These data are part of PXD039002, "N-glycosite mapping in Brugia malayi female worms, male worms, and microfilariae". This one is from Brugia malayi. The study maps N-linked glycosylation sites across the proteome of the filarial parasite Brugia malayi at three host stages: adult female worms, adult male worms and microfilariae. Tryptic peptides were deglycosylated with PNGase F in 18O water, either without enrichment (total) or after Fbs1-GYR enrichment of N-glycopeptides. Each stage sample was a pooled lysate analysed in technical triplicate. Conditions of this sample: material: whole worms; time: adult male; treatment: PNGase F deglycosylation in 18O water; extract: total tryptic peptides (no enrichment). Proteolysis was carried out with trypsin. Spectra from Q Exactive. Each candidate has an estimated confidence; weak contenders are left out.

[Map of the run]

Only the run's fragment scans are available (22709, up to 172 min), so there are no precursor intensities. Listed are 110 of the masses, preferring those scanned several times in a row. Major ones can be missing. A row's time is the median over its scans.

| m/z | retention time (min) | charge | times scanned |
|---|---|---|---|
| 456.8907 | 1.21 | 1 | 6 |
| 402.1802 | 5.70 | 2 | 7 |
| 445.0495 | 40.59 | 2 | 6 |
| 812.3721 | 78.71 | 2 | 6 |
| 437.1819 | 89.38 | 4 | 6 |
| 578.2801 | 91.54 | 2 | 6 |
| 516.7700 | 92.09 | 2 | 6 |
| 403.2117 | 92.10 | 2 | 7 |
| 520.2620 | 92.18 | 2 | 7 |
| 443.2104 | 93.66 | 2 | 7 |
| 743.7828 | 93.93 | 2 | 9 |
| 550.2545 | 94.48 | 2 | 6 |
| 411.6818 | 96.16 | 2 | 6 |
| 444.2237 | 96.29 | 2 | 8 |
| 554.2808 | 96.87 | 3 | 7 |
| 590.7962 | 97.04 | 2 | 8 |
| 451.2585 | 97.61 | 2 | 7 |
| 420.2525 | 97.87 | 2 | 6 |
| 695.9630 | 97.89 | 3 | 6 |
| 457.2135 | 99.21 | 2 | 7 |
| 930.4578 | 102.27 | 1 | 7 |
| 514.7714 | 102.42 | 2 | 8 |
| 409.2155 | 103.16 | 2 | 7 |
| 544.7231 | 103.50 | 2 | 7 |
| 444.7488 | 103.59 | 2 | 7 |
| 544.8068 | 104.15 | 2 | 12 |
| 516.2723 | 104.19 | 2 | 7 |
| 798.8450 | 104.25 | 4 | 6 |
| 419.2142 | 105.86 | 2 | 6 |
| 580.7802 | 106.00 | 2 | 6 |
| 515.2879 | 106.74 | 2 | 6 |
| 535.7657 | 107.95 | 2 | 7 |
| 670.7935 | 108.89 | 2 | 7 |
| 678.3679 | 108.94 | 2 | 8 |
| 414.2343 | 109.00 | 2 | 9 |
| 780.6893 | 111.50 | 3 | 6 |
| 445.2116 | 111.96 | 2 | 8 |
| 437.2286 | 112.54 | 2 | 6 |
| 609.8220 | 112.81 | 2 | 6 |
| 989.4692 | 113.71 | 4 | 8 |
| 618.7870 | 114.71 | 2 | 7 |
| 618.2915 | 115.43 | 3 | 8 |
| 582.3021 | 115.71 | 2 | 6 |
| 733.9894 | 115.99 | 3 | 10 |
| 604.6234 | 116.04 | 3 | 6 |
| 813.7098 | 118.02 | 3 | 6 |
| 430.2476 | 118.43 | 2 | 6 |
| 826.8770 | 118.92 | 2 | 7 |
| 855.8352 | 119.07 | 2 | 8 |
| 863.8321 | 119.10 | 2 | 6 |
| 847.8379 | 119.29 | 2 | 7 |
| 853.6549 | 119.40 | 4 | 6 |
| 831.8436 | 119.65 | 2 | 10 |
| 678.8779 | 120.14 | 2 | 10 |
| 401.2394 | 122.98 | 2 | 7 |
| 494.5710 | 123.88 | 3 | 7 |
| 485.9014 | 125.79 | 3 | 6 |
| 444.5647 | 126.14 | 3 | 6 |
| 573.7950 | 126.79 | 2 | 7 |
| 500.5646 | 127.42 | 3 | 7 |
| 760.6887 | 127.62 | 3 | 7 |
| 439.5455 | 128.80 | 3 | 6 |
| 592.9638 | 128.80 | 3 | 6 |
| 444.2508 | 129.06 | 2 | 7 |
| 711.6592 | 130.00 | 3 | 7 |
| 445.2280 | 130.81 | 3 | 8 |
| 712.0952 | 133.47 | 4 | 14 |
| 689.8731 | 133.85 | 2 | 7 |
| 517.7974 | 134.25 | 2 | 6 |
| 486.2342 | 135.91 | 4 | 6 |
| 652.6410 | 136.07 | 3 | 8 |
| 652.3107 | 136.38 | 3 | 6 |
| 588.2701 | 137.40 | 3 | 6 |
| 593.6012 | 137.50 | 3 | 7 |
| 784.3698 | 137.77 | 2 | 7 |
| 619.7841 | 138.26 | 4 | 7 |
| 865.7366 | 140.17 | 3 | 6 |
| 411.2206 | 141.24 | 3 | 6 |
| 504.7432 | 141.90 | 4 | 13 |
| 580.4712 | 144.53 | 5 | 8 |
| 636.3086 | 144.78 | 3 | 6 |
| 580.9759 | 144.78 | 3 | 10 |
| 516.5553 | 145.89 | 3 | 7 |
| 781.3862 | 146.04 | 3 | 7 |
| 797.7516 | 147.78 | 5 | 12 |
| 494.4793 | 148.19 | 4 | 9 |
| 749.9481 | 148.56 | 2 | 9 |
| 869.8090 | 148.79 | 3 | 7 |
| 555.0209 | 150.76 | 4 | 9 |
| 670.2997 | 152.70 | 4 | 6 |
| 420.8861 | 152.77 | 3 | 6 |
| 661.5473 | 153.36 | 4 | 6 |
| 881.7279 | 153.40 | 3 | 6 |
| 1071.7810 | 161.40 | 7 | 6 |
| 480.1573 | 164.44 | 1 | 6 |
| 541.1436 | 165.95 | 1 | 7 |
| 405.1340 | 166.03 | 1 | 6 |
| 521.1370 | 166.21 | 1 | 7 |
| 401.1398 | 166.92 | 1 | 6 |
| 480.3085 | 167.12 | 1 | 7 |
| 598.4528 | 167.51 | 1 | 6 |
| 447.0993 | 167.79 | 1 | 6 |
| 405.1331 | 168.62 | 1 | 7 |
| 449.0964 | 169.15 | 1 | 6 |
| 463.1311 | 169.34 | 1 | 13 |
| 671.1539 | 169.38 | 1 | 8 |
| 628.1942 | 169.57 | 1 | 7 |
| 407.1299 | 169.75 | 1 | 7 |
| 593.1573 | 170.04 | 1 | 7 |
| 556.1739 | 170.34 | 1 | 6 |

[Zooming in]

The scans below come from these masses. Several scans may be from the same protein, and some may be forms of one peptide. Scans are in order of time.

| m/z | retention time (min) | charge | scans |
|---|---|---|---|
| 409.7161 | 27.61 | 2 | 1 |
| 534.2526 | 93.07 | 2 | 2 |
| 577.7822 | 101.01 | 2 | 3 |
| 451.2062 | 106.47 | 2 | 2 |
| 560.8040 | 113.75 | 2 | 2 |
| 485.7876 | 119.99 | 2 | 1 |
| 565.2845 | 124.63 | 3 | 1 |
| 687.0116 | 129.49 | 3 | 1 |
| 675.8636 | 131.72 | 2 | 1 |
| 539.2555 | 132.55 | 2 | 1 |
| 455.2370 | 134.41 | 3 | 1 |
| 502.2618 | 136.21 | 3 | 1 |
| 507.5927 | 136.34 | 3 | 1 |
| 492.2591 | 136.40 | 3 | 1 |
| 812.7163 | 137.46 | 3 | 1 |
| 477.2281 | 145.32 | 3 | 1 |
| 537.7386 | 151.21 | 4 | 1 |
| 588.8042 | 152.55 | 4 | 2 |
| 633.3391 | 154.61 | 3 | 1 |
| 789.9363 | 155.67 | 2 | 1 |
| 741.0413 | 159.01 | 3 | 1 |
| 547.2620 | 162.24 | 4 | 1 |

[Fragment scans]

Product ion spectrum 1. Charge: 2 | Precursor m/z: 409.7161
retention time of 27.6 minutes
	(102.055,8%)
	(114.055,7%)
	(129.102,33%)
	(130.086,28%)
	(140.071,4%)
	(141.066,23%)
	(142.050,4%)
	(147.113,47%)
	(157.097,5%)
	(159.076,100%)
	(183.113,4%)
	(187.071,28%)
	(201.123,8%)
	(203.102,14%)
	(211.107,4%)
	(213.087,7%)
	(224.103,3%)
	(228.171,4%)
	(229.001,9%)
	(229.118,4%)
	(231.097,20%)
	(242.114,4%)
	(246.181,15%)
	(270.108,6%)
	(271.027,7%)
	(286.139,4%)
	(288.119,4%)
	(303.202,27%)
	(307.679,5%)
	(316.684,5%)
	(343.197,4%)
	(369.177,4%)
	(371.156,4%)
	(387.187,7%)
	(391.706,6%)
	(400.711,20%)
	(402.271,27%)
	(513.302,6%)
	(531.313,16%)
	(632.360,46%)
Fragment ions:
147.11 → y1 +K
246.18 → y2 +V
303.20 → y3 +G
402.27 → y4 +V
531.31 → y5 +E
632.36 → y6 +T
316.68 → y6++
187.07 → b2 +DA
288.12 → b3 +T
129.10 → y1-H2O
130.09 → y1-NH3
228.17 → y2-H2O
513.30 → y5-H2O
307.68 → y6-H2O++
343.20 → y7-H2O++
270.11 → b3-H2O
159.08 → a2
400.71 → precursor-H2O++
157.10 → int. VG
201.12 → int. EV-CO
203.10 → int. TE-CO
211.11 → int. EV-H2O
213.09 → int. TE-H2O
229.12 → int. EV
231.10 → int. TE
286.14 → int. EVG
387.19 → int. TEVG
102.06 → Imm-E
Proposed sequence: DATEVGVK
Confidence: almost certain
Could also be: none found
From: Asparagine--tRNA ligase, cytoplasmic (Bma-nars-1.6, A0A4E9FJW9)

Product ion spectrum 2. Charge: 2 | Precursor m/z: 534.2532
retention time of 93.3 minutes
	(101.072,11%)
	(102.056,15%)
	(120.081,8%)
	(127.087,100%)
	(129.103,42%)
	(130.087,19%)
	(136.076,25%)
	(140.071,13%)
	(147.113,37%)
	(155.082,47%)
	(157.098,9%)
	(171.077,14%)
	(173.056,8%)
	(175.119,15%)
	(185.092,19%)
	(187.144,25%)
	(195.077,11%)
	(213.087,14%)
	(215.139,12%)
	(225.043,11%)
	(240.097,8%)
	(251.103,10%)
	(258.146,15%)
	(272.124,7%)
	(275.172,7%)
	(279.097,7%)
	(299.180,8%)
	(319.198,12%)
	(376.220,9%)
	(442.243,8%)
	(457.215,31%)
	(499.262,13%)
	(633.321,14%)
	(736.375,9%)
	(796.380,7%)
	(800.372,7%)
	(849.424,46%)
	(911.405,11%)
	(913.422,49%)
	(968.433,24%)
Fragment ions:
147.11 → y1 +K
275.17 → y2 +Q
376.22 → y3 +T
633.32 → y6 +DAA
796.38 → y7 +Y
911.41 → y8 +D
968.43 → y9 +G
157.10 → b2 +VG
272.12 → b3 +D
130.09 → y1-NH3
258.15 → y2-NH3
129.10 → a2
101.07 → Imm-Q
136.08 → Imm-Y
Proposed sequence: VGDYDAATQK
Confidence: almost certain
Could also be: none found
From: BMA-SPR-2 (Bma-spr-2, A0A0H5SBS3)

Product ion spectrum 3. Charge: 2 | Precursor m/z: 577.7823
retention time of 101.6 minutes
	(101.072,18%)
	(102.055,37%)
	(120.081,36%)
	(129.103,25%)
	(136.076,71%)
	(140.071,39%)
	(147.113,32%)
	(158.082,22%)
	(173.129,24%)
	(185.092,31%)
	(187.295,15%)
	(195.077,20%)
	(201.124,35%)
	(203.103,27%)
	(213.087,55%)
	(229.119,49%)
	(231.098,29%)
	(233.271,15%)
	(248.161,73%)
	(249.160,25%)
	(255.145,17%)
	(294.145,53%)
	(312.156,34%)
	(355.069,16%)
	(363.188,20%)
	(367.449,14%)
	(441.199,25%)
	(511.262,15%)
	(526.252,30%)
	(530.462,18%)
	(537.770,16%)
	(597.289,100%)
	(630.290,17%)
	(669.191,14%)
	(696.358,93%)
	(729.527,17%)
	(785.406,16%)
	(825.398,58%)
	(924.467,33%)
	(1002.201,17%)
Fragment ions:
147.11 → y1 +K
248.16 → y2 +T
363.19 → y3 +D
526.25 → y4 +Y
597.29 → y5 +A
696.36 → y6 +V
825.40 → y7 +E
924.47 → y8 +V
231.10 → b2 +ET
129.10 → y1-H2O
213.09 → b2-H2O
312.16 → b3-H2O
441.20 → b4-H2O
102.06 → a1
203.10 → a2
173.13 → int. TV-CO
201.12 → int. TV
229.12 → int. VE
136.08 → Imm-Y
Proposed sequence: ETVEVAYDTK
Confidence: almost certain
Could also be: none found
From: BMA-LGC-34, isoform a (Bma-lgc-34, A0A1P6C6I1)

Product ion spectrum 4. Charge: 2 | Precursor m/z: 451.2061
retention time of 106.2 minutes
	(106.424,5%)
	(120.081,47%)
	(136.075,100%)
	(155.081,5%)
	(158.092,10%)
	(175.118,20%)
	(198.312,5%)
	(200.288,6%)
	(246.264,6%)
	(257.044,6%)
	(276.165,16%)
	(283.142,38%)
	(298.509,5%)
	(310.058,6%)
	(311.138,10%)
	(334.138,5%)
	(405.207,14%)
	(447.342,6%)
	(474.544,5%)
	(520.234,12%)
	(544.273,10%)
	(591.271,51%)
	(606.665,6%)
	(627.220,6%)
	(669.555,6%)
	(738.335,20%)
Fragment ions:
175.12 → y1 +R
276.17 → y2 +T
405.21 → y3 +E
520.23 → y4 +D
591.27 → y5 +A
738.34 → y6 +F
311.14 → b2 +YF
158.09 → y1-NH3
283.14 → a2
334.14 → int. FAD
120.08 → Imm-F
136.08 → Imm-Y
Proposed sequence: YFADETR
Confidence: almost certain
Could also be: none found
From: Protein phosphatase PP2A regulatory subunit A (bma-paa-1, A0A0J9XLP4)

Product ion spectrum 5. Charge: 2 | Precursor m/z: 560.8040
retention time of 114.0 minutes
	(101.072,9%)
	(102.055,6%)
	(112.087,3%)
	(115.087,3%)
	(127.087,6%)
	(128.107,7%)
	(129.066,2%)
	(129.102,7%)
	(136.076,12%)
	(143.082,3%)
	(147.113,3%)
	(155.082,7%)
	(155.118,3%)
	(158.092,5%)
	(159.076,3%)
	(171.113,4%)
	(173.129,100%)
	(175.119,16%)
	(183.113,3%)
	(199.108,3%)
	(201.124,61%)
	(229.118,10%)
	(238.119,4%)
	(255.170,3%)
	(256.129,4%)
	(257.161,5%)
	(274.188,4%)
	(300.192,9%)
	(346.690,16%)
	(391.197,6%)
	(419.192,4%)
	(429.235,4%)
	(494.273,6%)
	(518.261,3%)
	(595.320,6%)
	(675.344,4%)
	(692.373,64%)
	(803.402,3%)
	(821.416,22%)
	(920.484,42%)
Fragment ions:
175.12 → y1 +R
274.19 → y2 +V
494.27 → y4 +GY
595.32 → y5 +T
692.37 → y6 +P
346.69 → y6++
821.42 → y7 +E
920.48 → y8 +V
201.12 → b2 +TV
300.19 → b3 +V
429.24 → b4 +E
158.09 → y1-NH3
257.16 → y2-NH3
675.34 → y6-NH3
803.40 → y7-H2O
183.11 → b2-H2O
173.13 → a2
159.08 → int. TG
171.11 → int. PT-CO
199.11 → int. PT
229.12 → int. VE
238.12 → int. PTG-H2O
256.13 → int. PTG
419.19 → int. PTGY
518.26 → int. PTGYV
102.06 → Imm-E
112.09 → Imm-R-NH3
136.08 → Imm-Y
Proposed sequence: TVVEPTGYVR
Confidence: almost certain
Could also be: none found
From: BMA-LGC-34, isoform a (Bma-lgc-34, A0A1P6C6I1)

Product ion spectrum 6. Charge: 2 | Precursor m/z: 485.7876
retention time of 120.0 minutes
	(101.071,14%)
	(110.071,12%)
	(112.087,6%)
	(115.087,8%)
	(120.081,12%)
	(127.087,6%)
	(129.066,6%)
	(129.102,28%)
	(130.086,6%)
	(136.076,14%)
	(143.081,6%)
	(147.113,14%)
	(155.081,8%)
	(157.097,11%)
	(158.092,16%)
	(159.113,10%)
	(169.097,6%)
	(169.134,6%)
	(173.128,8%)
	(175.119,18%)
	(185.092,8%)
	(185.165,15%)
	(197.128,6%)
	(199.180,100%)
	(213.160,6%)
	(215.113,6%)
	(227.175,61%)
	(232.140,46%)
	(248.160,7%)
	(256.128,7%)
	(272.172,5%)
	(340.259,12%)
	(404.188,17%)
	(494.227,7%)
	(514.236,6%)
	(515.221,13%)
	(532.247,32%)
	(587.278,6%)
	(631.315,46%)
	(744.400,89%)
Fragment ions:
175.12 → y1 +R
232.14 → y2 +G
404.19 → y4 +GD
532.25 → y5 +Q
631.32 → y6 +V
744.40 → y7 +L
227.18 → b2 +II
340.26 → b3 +L
158.09 → y1-NH3
215.11 → y2-NH3
514.24 → y5-H2O
515.22 → y5-NH3
199.18 → a2
185.17 → int. LV-CO
213.16 → int. LV
101.07 → Imm-Q
112.09 → Imm-R-NH3
Proposed sequence: IILVQGDGR
Confidence: almost certain
Could also be: none found
From: Protein-L-isoaspartate O-methyltransferase (bma-pcm-1.3, A0A0H5S6Z9)

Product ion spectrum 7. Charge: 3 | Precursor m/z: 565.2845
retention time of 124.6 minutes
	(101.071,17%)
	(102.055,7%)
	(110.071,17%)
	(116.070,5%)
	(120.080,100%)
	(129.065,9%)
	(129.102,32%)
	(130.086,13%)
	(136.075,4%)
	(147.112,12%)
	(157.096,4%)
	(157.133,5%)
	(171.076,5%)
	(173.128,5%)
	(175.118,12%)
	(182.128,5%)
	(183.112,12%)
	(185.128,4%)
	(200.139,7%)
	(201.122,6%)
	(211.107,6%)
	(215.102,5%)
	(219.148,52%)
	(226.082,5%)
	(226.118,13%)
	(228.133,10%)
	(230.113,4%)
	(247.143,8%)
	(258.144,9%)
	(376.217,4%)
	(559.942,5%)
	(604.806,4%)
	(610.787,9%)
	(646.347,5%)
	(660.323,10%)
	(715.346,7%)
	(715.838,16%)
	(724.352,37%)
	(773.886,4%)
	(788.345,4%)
Fragment ions:
147.11 → y1 +K
376.22 → y3 +TQ
646.35 → y6 +GNV
610.79 → y11++
660.32 → y12++ +V
724.35 → y13++ +Q
773.89 → y14++ +V
247.14 → b2 +FV
129.10 → y1-H2O
130.09 → y1-NH3
258.14 → y2-NH3
715.35 → y13-H2O++
715.84 → y13-NH3++
219.15 → a2
173.13 → int. VT-CO
183.11 → int. VT-H2O
200.14 → int. VQ-CO
201.12 → int. VT
215.10 → int. VD
228.13 → int. VQ
230.11 → int. TQ
101.07 → Imm-Q
120.08 → Imm-F
Proposed sequence: FVQVDKDTDGNVTQK
Confidence: almost certain
Could also be: none found
From: Protein-L-isoaspartate O-methyltransferase (bma-pcm-1.3, A0A0H5S6Z9)

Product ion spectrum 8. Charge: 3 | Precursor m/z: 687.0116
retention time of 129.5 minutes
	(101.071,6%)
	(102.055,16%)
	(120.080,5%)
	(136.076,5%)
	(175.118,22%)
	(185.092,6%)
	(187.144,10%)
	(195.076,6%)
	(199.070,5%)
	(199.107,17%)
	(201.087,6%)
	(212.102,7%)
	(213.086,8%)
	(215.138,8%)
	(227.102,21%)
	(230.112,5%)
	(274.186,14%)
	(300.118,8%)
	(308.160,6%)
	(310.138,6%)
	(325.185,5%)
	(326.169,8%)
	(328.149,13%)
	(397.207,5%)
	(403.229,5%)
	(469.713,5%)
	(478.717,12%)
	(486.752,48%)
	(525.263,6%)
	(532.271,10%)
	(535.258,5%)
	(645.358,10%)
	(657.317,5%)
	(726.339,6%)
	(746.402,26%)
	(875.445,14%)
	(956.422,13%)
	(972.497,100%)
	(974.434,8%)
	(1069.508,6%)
Fragment ions:
175.12 → y1 +R
274.19 → y2 +V
403.23 → y3 +E
532.27 → y4 +E
645.36 → y5 +I
746.40 → y6 +T
875.45 → y7 +E
972.50 → y8 +P
486.75 → y8++
230.11 → b2 +QT
657.32 → b6
974.43 → b9 +SET
212.10 → b2-H2O
213.09 → b2-NH3
325.19 → b3-H2O
326.17 → b3-NH3
397.21 → b4-NH3
525.26 → b5-H2O
726.34 → b7-H2O
956.42 → b9-H2O
1069.51 → b10-H2O
101.07 → a1
187.14 → int. TI-CO
199.11 → int. PE-CO
201.09 → int. AE
215.14 → int. TI
227.10 → int. PE
310.14 → int. PET-H2O
328.15 → int. PET
102.06 → Imm-E
Proposed sequence: QTIAENSETLPETIEEVR
Confidence: almost certain
Could also be: none found
From: Hypoxia up-regulated protein 1 (Bm5992, A0A0H5SB56)

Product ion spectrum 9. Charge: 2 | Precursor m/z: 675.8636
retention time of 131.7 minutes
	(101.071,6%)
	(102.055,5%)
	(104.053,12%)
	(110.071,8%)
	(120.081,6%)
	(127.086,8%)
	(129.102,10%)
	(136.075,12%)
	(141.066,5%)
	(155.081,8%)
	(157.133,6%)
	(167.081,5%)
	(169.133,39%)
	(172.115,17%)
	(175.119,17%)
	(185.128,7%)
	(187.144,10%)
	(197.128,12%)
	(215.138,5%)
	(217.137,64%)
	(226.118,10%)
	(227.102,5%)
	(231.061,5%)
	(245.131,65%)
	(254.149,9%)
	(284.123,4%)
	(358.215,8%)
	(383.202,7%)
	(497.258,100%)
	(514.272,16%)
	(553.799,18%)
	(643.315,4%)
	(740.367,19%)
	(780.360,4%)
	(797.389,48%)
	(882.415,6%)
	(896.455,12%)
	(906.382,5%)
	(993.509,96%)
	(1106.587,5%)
Fragment ions:
175.12 → y1 +R
514.27 → y5
643.32 → y6 +E
740.37 → y7 +P
797.39 → y8 +G
896.46 → y9 +V
993.51 → y10 +P
497.26 → y10++
1106.59 → y11 +I
553.80 → y11++
245.13 → b2 +ML
358.22 → b3 +I
383.20 → y3-NH3
780.36 → y8-NH3
217.14 → a2
127.09 → int. GP-CO
155.08 → int. GP
169.13 → int. PV-CO
197.13 → int. PV
226.12 → int. PQ
227.10 → int. PE
254.15 → int. PVG
284.12 → int. GPE
101.07 → Imm-Q
102.06 → Imm-E
104.05 → Imm-M
Proposed sequence: MLIPVGPEGGPQR
Confidence: almost certain
Could also be: none found
From: Protein-L-isoaspartate O-methyltransferase (bma-pcm-1.3, A0A0H5S6Z9)

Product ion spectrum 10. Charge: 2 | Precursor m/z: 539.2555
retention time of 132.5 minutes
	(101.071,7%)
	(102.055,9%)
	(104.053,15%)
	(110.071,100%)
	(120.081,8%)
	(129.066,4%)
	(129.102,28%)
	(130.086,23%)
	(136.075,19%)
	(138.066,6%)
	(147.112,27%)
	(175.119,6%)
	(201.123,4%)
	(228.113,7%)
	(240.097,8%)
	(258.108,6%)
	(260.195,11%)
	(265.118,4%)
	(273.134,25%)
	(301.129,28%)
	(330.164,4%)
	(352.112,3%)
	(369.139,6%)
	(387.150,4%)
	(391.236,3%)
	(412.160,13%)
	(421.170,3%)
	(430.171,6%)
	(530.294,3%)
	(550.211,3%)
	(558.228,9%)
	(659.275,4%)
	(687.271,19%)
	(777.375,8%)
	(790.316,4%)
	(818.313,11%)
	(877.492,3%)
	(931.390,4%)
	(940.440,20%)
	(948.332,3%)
Fragment ions:
147.11 → y1 +K
260.20 → y2 +L
391.24 → y3 +M
777.38 → y6 +EQE
940.44 → y7 +Y
301.13 → b2 +HY
430.17 → b3 +E
558.23 → b4 +Q
687.27 → b5 +E
818.31 → b6 +M
931.39 → b7 +L
129.10 → y1-H2O
130.09 → y1-NH3
412.16 → b3-H2O
273.13 → a2
659.28 → a5
790.32 → a6
240.10 → int. EQ-H2O
258.11 → int. EQ
369.14 → int. EQE-H2O
387.15 → int. EQE
421.17 → int. YEQ
550.21 → int. YEQE
101.07 → Imm-Q
102.06 → Imm-E
104.05 → Imm-M
110.07 → Imm-H
136.08 → Imm-Y
Proposed sequence: HYEQEMLK
Confidence: almost certain
Could also be: none found
From: Asparagine--tRNA ligase, cytoplasmic (Bma-nars-1.6, A0A4E9FJW9)

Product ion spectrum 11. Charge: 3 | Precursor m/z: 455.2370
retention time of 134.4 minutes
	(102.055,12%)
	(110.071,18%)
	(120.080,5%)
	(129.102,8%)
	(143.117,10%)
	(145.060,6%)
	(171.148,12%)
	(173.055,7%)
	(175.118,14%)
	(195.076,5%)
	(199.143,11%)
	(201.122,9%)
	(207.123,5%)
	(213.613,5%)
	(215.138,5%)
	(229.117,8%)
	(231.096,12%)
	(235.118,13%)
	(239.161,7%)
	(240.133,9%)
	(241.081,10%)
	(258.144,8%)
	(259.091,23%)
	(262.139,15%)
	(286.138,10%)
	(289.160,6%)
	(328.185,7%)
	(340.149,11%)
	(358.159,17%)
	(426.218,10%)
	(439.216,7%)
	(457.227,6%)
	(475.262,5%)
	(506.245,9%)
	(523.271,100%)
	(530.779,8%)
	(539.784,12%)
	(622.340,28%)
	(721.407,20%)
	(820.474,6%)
Fragment ions:
175.12 → y1 +R
289.16 → y2 +N
426.22 → y3 +H
213.61 → y3++
523.27 → y4 +P
262.14 → y4++
622.34 → y5 +V
721.41 → y6 +V
820.47 → y7 +V
475.26 → y8++ +E
539.78 → y9++ +E
173.06 → b2 +DG
286.14 → b3 +I
506.25 → y4-NH3
530.78 → y9-H2O++
145.06 → a2
258.14 → a3
171.15 → int. VV-CO
199.14 → int. VV
201.12 → int. EV-CO
207.12 → int. PH-CO
229.12 → int. EV
231.10 → int. EE-CO
235.12 → int. PH
241.08 → int. EE-H2O
259.09 → int. EE
328.19 → int. EVV
340.15 → int. EEV-H2O
358.16 → int. EEV
457.23 → int. EEVV
102.06 → Imm-E
110.07 → Imm-H
Proposed sequence: DGIEEVVVPHNR
Confidence: almost certain
Could also be: none found
From: BMA-LGC-34, isoform a (Bma-lgc-34, A0A1P6C6I1)

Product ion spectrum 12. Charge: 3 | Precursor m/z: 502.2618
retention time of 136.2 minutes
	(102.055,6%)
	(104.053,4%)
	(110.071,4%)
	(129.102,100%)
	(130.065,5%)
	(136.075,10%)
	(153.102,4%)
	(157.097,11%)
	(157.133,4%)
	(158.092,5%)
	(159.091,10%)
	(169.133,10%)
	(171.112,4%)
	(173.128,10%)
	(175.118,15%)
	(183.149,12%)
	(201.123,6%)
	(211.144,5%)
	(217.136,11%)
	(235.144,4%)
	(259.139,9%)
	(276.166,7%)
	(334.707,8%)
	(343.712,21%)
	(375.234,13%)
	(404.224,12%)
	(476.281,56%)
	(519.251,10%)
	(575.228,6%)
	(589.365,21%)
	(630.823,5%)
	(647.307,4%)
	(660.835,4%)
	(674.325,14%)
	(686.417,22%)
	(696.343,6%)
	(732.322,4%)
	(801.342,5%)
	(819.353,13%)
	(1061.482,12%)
Fragment ions:
175.12 → y1 +R
276.17 → y2 +T
375.23 → y3 +V
476.28 → y4 +T
589.37 → y5 +L
686.42 → y6 +P
343.71 → y6++
630.82 → y11++
696.34 → y12++ +M
732.32 → b6
819.35 → b7 +S
158.09 → y1-NH3
259.14 → y2-NH3
334.71 → y6-H2O++
801.34 → b7-H2O
217.14 → a2
173.13 → int. TV-CO
183.15 → int. PL-CO
201.12 → int. TV
211.14 → int. PL
102.06 → Imm-E
104.05 → Imm-M
Proposed sequence: IMKDDESPLTVTR
Confidence: almost certain
Could also be: none found
From: BMA-LGC-34, isoform a (Bma-lgc-34, A0A1P6C6I1)
Likely also present: GVSAKPMWQDAGTR (3+, m/z 501.92): b2 157.10, y4 404.22, y5 519.25, y6 647.31, y9 1061.48

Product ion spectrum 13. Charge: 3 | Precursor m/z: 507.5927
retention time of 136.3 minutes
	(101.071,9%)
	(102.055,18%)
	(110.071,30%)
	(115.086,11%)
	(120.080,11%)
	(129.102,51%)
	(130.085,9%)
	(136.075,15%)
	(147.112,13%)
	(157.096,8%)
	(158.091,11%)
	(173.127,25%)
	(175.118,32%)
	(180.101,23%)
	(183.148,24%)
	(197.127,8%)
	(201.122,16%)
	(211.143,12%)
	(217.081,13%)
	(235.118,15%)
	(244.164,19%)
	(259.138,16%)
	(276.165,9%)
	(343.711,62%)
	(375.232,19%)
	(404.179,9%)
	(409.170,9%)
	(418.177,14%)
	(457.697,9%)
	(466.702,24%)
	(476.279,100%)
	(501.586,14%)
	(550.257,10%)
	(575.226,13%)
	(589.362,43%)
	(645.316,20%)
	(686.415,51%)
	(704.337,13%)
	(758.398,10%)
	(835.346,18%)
Compared with scan 12, the neutral mass is about 15.99 Da heavier. Recurring here: scan 12's y1, y2, y3, y4, y5, y6 and y6++. Shifted by that mass, divided by the ion's charge: that scan's b7 to 835.35, y12++ to 704.34.
Fragment ions:
175.12 → y1 +R
276.17 → y2 +T
375.23 → y3 +V
476.28 → y4 +T
589.36 → y5 +L
686.42 → y6 +P
343.71 → y6++
704.34 → y12++
835.35 → b7
418.18 → b7++
466.70 → b8++ +P
158.09 → y1-NH3
259.14 → y2-NH3
197.13 → b2-CH4SO
409.17 → b7-H2O++
457.70 → b8-H2O++
501.59 → precursor-H2O+++
173.13 → int. TV-CO
183.15 → int. PL-CO
201.12 → int. TV
211.14 → int. PL
217.08 → int. ES
102.06 → Imm-E
Proposed sequence: IM(+15.99)KDDESPLTVTR
Confidence: almost certain
Could also be: none found
From: BMA-LGC-34, isoform a (Bma-lgc-34, A0A1P6C6I1)

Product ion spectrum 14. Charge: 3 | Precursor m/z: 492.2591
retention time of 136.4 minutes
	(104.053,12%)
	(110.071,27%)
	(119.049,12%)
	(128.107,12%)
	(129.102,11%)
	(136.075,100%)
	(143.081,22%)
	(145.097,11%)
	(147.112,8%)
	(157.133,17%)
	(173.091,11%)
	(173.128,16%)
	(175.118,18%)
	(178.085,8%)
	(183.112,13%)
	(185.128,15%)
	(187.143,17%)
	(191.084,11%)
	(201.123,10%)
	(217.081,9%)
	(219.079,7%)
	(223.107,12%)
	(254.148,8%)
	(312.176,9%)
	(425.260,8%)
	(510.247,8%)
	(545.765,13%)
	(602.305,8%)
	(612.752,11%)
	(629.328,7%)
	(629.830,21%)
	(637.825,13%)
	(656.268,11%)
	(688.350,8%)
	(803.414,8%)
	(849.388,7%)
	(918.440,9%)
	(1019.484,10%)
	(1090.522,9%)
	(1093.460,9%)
Fragment ions:
175.12 → y1 +R
312.18 → y2 +H
425.26 → y3 +L
803.41 → y6 +TNY
918.44 → y7 +D
1019.48 → y8 +T
510.25 → y8++
1090.52 → y9 +A
545.77 → y9++
602.31 → y10++ +L
637.83 → y11++ +A
688.35 → y12++ +T
201.12 → b2 +VT
183.11 → b2-H2O
254.15 → b3-H2O
173.13 → a2
145.10 → int. TA-CO
157.13 → int. AL-CO
173.09 → int. TA
185.13 → int. AL
217.08 → int. TD
110.07 → Imm-H
136.08 → Imm-Y
Proposed sequence: VTALATDTNYLHR
Confidence: almost certain
Could also be: none found
From: Protein phosphatase PP2A regulatory subunit A (bma-paa-1, A0A0J9XLP4)

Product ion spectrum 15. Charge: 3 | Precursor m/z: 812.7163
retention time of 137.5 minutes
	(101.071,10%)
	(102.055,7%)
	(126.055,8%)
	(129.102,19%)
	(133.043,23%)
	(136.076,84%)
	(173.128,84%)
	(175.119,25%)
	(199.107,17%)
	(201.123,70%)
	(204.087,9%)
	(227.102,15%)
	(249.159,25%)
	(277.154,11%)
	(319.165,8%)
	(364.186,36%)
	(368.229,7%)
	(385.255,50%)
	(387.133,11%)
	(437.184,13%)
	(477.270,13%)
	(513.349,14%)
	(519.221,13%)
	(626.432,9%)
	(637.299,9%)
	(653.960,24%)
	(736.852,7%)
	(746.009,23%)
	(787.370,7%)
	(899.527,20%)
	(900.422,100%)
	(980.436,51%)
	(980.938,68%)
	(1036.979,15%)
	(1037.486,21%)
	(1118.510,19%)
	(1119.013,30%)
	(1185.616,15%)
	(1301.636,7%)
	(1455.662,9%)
Fragment ions:
175.12 → y1 +R
385.26 → y3 +PL
513.35 → y4 +K
626.43 → y5 +L
899.53 → y8 +GSE
1185.62 → y11 +GND
736.85 → y14++ +GDD
787.37 → y15++ +T
900.42 → y17++ +PE
980.44 → y18++ +C(+57.02)
1036.98 → y19++ +I
1118.51 → y20++ +Y
746.01 → y20+++
201.12 → b2 +TV
364.19 → b3 +Y
477.27 → b4 +I
637.30 → b5 +C(+57.02)
368.23 → y3-NH3
1455.66 → y14-NH3
173.13 → a2
199.11 → int. PE-CO
227.10 → int. PE
249.16 → int. YI-CO
277.15 → int. YI
387.13 → int. C(+57.02)PE
437.18 → int. YIC(+57.02)
102.06 → Imm-E
133.04 → Imm-C(cam)
136.08 → Imm-Y
980.94 → y18++ 13C
1037.49 → y19++ 13C
1119.01 → y20++ 13C
Proposed sequence: TVYIC(+57.02)PETGDDGNDGSELKPLR
Confidence: almost certain
Could also be: none found
From: Asparagine--tRNA ligase, cytoplasmic (Bma-nars-1.6, A0A4E9FJW9)

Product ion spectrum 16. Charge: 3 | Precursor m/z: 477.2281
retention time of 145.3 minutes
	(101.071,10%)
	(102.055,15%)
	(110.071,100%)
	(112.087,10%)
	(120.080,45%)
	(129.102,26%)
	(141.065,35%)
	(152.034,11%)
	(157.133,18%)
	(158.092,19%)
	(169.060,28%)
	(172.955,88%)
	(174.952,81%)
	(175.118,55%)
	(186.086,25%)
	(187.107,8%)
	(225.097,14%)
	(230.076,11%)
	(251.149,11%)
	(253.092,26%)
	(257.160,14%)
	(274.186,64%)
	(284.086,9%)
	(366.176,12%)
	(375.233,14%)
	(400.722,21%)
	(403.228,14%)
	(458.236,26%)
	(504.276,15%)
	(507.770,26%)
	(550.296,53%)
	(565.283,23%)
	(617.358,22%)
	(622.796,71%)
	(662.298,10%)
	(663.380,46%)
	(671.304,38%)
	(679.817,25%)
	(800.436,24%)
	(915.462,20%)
Fragment ions:
175.12 → y1 +R
274.19 → y2 +V
403.23 → y3 +E
550.30 → y4 +F
663.38 → y5 +L
800.44 → y6 +H
400.72 → y6++
915.46 → y7 +D
458.24 → y7++
507.77 → y8++ +V
565.28 → y9++ +D
622.80 → y10++ +D
679.82 → y11++ +N
186.09 → b2 +AN
257.16 → y2-NH3
671.30 → y11-NH3++
169.06 → b2-NH3
284.09 → b3-NH3
158.09 → a2
225.10 → int. DH-CO
230.08 → int. ND
251.15 → int. HL
253.09 → int. DH
366.18 → int. DHL
102.06 → Imm-E
110.07 → Imm-H
112.09 → Imm-R-NH3
120.08 → Imm-F
Proposed sequence: ANDDVDHLFEVR
Confidence: almost certain
Could also be: none found
From: Coatomer subunit epsilon (Bma-cope-1, A0A0H5SFL8)

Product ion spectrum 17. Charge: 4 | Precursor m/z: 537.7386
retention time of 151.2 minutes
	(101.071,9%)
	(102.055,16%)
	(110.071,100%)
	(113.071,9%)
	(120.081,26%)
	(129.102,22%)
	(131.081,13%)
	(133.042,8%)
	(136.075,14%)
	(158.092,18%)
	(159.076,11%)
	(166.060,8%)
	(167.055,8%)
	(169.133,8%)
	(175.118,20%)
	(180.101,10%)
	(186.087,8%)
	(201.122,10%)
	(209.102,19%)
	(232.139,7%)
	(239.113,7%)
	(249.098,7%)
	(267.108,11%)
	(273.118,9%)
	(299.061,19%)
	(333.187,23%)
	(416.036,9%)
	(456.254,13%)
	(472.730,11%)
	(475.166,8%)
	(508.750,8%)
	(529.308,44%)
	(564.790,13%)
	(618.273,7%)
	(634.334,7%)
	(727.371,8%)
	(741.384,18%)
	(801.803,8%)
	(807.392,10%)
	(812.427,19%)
Fragment ions:
175.12 → y1 +R
232.14 → y2 +G
333.19 → y3 +T
529.31 → y5 +PV
807.39 → y7 +YD
472.73 → y8++ +H
564.79 → y10++ +IA
475.17 → b7++
158.09 → y1-NH3
801.80 → b13-NH3++
131.08 → int. TG-CO
159.08 → int. TG
201.12 → int. VT
209.10 → int. AH
239.11 → int. HE-CO
249.10 → int. HE-H2O
267.11 → int. HE
102.06 → Imm-E
110.07 → Imm-H
120.08 → Imm-F
133.04 → Imm-C(cam)
136.08 → Imm-Y
Proposed sequence: TC(+57.02)HEFNC(+57.02)AIAHYDPVTGR
Confidence: highly likely
Could also be: none found
From: Apple domain-containing protein (Bm4478, A0A0I9N9C4)

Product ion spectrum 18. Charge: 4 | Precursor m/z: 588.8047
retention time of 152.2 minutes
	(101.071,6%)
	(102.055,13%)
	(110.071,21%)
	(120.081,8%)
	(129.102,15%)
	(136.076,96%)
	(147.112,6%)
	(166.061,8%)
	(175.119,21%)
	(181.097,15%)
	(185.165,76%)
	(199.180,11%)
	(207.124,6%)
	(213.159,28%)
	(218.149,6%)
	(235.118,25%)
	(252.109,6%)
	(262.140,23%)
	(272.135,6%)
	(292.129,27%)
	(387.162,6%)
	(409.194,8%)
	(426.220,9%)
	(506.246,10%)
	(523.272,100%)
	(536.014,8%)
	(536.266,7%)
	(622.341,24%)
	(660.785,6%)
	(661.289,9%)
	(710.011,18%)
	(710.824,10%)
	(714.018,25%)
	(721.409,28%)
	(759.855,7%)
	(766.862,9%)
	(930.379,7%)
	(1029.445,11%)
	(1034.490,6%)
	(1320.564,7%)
Against scan 11, the neutral mass is about 988.50 Da heavier. Shared peaks include that scan's y1, y3, y4, y4++, y5 and y6.
Fragment ions:
175.12 → y1 +R
426.22 → y3 +HN
523.27 → y4 +P
262.14 → y4++
622.34 → y5 +V
721.41 → y6 +V
714.02 → y18+++
213.16 → b2 +LV
766.86 → b13++
272.14 → y2-NH3
409.19 → y3-NH3
506.25 → y4-NH3
185.17 → a2
207.12 → int. PH-CO
235.12 → int. PH
252.11 → int. HN
292.13 → int. YQ
387.16 → int. DDR
101.07 → Imm-Q
102.06 → Imm-E
110.07 → Imm-H
136.08 → Imm-Y
Proposed sequence: LVYQVDDRDGIEEVVVPHNR
Confidence: highly likely
Could also be: none found
From: BMA-LGC-34, isoform a (Bma-lgc-34, A0A1P6C6I1)

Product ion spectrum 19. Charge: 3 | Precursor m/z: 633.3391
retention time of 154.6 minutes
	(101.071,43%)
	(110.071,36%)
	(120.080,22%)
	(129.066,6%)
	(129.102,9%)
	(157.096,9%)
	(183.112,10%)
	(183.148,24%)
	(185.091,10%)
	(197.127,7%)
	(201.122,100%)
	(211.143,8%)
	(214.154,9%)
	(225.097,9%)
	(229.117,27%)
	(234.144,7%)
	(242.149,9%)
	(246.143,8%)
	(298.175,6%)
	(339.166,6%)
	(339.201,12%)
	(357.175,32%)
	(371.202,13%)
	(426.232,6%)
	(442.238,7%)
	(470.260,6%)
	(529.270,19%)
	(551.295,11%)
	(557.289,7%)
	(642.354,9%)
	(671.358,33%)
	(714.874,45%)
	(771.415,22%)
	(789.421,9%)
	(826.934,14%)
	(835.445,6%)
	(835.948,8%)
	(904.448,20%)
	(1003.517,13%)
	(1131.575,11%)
Fragment ions:
234.14 → y2 +SK
371.20 → y3 +H
442.24 → y4 +A
529.27 → y5 +S
642.35 → y6 +I
789.42 → y7 +F
904.45 → y8 +D
1003.52 → y9 +V
1131.58 → y10 +Q
671.36 → y12++ +PI
714.87 → y13++ +S
771.42 → y14++ +I
835.45 → y15++ +Q
229.12 → b2 +DL
357.18 → b3 +Q
470.26 → b4 +I
557.29 → b5 +S
129.10 → y1-H2O
826.93 → y15-NH3++
339.17 → b3-H2O
201.12 → a2
157.10 → int. SP-CO
183.15 → int. PI-CO
185.09 → int. SP
211.14 → int. PI
214.15 → int. LQ-CO
225.10 → int. HS
242.15 → int. LQ
298.18 → int. ISP
339.20 → int. PIQ
426.23 → int. QISP
101.07 → Imm-Q
110.07 → Imm-H
120.08 → Imm-F
835.95 → y15++ 13C
Proposed sequence: DLQISPIQVDFISAHSK
Confidence: almost certain
Could also be: none found
From: Hypoxia up-regulated protein 1 (Bm5992, A0A0H5SB56)

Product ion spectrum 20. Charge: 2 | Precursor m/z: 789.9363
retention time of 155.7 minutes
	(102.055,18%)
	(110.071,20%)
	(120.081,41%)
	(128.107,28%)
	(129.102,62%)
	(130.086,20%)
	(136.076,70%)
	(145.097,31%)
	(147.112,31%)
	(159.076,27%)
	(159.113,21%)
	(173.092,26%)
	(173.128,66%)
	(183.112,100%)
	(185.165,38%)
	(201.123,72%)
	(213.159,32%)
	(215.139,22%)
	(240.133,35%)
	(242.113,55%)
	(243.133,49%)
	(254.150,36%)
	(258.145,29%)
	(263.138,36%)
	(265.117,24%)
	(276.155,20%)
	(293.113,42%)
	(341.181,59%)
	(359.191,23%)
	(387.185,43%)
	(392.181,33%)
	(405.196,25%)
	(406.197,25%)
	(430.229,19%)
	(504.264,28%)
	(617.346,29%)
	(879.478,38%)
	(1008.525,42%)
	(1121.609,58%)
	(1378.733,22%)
Fragment ions:
147.11 → y1 +K
276.16 → y2 +E
405.20 → y3 +E
504.26 → y4 +V
617.35 → y5 +L
879.48 → y7 +YV
1008.53 → y8 +E
1121.61 → y9 +L
1378.73 → y12 +ASV
201.12 → b2 +VT
359.19 → b4 +AS
129.10 → y1-H2O
130.09 → y1-NH3
258.15 → y2-H2O
387.19 → y3-H2O
183.11 → b2-H2O
254.15 → b3-H2O
341.18 → b4-H2O
173.13 → a2
145.10 → int. TA-CO
159.08 → int. AS
173.09 → int. TA
185.17 → int. VL-CO
213.16 → int. VL
215.14 → int. LE-CO
243.13 → int. LE
263.14 → int. YV
265.12 → int. EY-CO
293.11 → int. EY
392.18 → int. EYV
406.20 → int. LEY
102.06 → Imm-E
136.08 → Imm-Y
Proposed sequence: VTASVLEYVLVEEK
Confidence: almost certain
Could also be: none found
From: Hypoxia up-regulated protein 1 (Bm5992, A0A0H5SB56)

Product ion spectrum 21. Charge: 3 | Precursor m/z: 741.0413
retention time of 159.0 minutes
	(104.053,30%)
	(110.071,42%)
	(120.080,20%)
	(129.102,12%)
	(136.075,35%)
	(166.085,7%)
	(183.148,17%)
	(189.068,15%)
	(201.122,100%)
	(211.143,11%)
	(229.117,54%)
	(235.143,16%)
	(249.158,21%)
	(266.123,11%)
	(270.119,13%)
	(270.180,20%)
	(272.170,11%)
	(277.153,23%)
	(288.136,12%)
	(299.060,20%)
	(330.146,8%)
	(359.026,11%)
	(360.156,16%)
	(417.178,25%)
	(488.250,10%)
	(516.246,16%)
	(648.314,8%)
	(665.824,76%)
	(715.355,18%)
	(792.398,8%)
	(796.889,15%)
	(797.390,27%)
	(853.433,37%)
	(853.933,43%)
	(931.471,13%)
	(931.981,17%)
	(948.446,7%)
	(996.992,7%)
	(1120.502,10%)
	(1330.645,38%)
Fragment ions:
270.12 → y2 +HN
648.31 → y5 +HQL
1120.50 → y9
1330.65 → y11 +PL
665.82 → y11++
715.36 → y12++ +V
796.89 → y13++ +Y
853.43 → y14++ +I
931.47 → y16++ +GV
996.99 → y17++ +M
229.12 → b2 +DL
360.16 → b3 +M
417.18 → b4 +G
516.25 → b5 +V
792.40 → b7 +IY
201.12 → a2
488.25 → a5
183.15 → int. PL-CO
189.07 → int. MG
211.14 → int. PL
249.16 → int. IY-CO
266.12 → int. QH
270.18 → int. GVI
277.15 → int. IY
288.14 → int. MGV
104.05 → Imm-M
110.07 → Imm-H
136.08 → Imm-Y
797.39 → y13++ 13C
853.93 → y14++ 13C
931.98 → y16++ 13C
Proposed sequence: DLMGVIYVPLTDQQHQLHN
Confidence: almost certain
Could also be: none found
From: Protein-L-isoaspartate O-methyltransferase (bma-pcm-1.3, A0A0H5S6Z9)

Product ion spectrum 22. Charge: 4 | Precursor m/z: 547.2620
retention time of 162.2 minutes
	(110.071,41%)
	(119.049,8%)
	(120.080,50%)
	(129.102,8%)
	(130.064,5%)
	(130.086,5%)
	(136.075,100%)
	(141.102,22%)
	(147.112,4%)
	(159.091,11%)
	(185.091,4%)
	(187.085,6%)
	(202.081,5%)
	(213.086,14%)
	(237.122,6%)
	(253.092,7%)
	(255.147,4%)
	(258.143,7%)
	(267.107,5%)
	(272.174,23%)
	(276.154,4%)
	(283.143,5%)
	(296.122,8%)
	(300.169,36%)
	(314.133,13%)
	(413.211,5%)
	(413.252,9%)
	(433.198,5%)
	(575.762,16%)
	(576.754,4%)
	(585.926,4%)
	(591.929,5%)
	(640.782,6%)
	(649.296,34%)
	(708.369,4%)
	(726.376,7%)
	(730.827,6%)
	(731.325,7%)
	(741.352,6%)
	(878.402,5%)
Fragment ions:
147.11 → y1 +K
276.15 → y2 +E
413.21 → y3 +H
741.35 → y6 +DVN
878.40 → y7 +H
575.76 → y10++ +SNA
649.30 → y11++ +F
433.20 → y11+++
730.83 → y12++ +Y
591.93 → y15+++ +PDT
300.17 → b2 +IW
413.25 → b3 +I
726.38 → b6 +PDT
129.10 → y1-H2O
130.09 → y1-NH3
258.14 → y2-H2O
640.78 → y11-NH3++
708.37 → b6-H2O
272.17 → a2
185.09 → int. PD-CO
202.08 → int. SN
213.09 → int. PD
253.09 → int. HD
267.11 → int. HE
296.12 → int. PDT-H2O
314.13 → int. PDT
110.07 → Imm-H
120.08 → Imm-F
136.08 → Imm-Y
159.09 → Imm-W
731.33 → y12++ 13C
Proposed sequence: IWIPDTYFSNAHDVNHEK
Confidence: almost certain
Could also be: none found
From: BMA-LGC-34, isoform a (Bma-lgc-34, A0A1P6C6I1)

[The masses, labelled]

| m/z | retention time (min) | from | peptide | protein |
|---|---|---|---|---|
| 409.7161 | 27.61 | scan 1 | DATEVGVK | Bma-nars-1.6 |
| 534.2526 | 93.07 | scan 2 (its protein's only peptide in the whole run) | VGDYDAATQK | Bma-spr-2 (rests on one peptide) |
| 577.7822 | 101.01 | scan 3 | ETVEVAYDTK | Bma-lgc-34 |
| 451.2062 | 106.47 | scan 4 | YFADETR | bma-paa-1 |
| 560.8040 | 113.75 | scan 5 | TVVEPTGYVR | Bma-lgc-34 |
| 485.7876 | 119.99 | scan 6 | IILVQGDGR | bma-pcm-1.3 |
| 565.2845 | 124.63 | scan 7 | FVQVDKDTDGNVTQK | bma-pcm-1.3 |
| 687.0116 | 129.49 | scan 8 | QTIAENSETLPETIEEVR | Hypoxia up-regulated protein 1 (A0A0H5SB56) |
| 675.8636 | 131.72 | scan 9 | MLIPVGPEGGPQR | bma-pcm-1.3 |
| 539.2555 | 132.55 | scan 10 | HYEQEMLK | Bma-nars-1.6 |
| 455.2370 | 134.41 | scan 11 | DGIEEVVVPHNR | Bma-lgc-34 |
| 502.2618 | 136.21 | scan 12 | IMKDDESPLTVTR | Bma-lgc-34 |
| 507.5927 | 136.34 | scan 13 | IM(+15.99)KDDESPLTVTR | Bma-lgc-34 |
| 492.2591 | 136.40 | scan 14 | VTALATDTNYLHR | bma-paa-1 |
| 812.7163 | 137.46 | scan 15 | TVYIC(+57.02)PETGDDGNDGSELKPLR | Bma-nars-1.6 |
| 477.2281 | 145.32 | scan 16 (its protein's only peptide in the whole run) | ANDDVDHLFEVR | Bma-cope-1 (rests on one peptide) |
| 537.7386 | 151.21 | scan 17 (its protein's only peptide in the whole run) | TC(+57.02)HEFNC(+57.02)AIAHYDPVTGR | Apple domain-containing protein (A0A0I9N9C4) (rests on one peptide) |
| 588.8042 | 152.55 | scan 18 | LVYQVDDRDGIEEVVVPHNR | Bma-lgc-34 |
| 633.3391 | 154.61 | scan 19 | DLQISPIQVDFISAHSK | Hypoxia up-regulated protein 1 (A0A0H5SB56) |
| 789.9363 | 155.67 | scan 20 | VTASVLEYVLVEEK | Hypoxia up-regulated protein 1 (A0A0H5SB56) |
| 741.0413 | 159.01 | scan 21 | DLMGVIYVPLTDQQHQLHN | bma-pcm-1.3 |
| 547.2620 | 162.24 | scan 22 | IWIPDTYFSNAHDVNHEK | Bma-lgc-34 |

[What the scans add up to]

- Scans 1, 10 and 15: 3 peptides of Asparagine--tRNA ligase, cytoplasmic (Bma-nars-1.6, A0A4E9FJW9). These scans cover residues 2-23, 65-72 and 84-91 of its 724 residues.
- Scans 3, 5, 11, 12, 13, 18 and 22: 6 peptides of BMA-LGC-34, isoform a (Bma-lgc-34, A0A1P6C6I1). These scans cover residues 102-121, 123-140, 144-153 and 349-371 of its 406 residues.
- Scans 4 and 14: 2 peptides of Protein phosphatase PP2A regulatory subunit A (bma-paa-1, A0A0J9XLP4). These scans cover residues 490-502 and 581-587 of its 594 residues.
- Scans 6, 7, 9 and 21: 4 peptides of Protein-L-isoaspartate O-methyltransferase (bma-pcm-1.3, A0A0H5S6Z9). These scans cover residues 152-160 and 195-241 of its 241 residues.
- Scans 8, 19 and 20: 3 peptides of Hypoxia up-regulated protein 1 (Bm5992, A0A0H5SB56). These scans cover residues 295-308, 495-511 and 942-959 of its 1005 residues.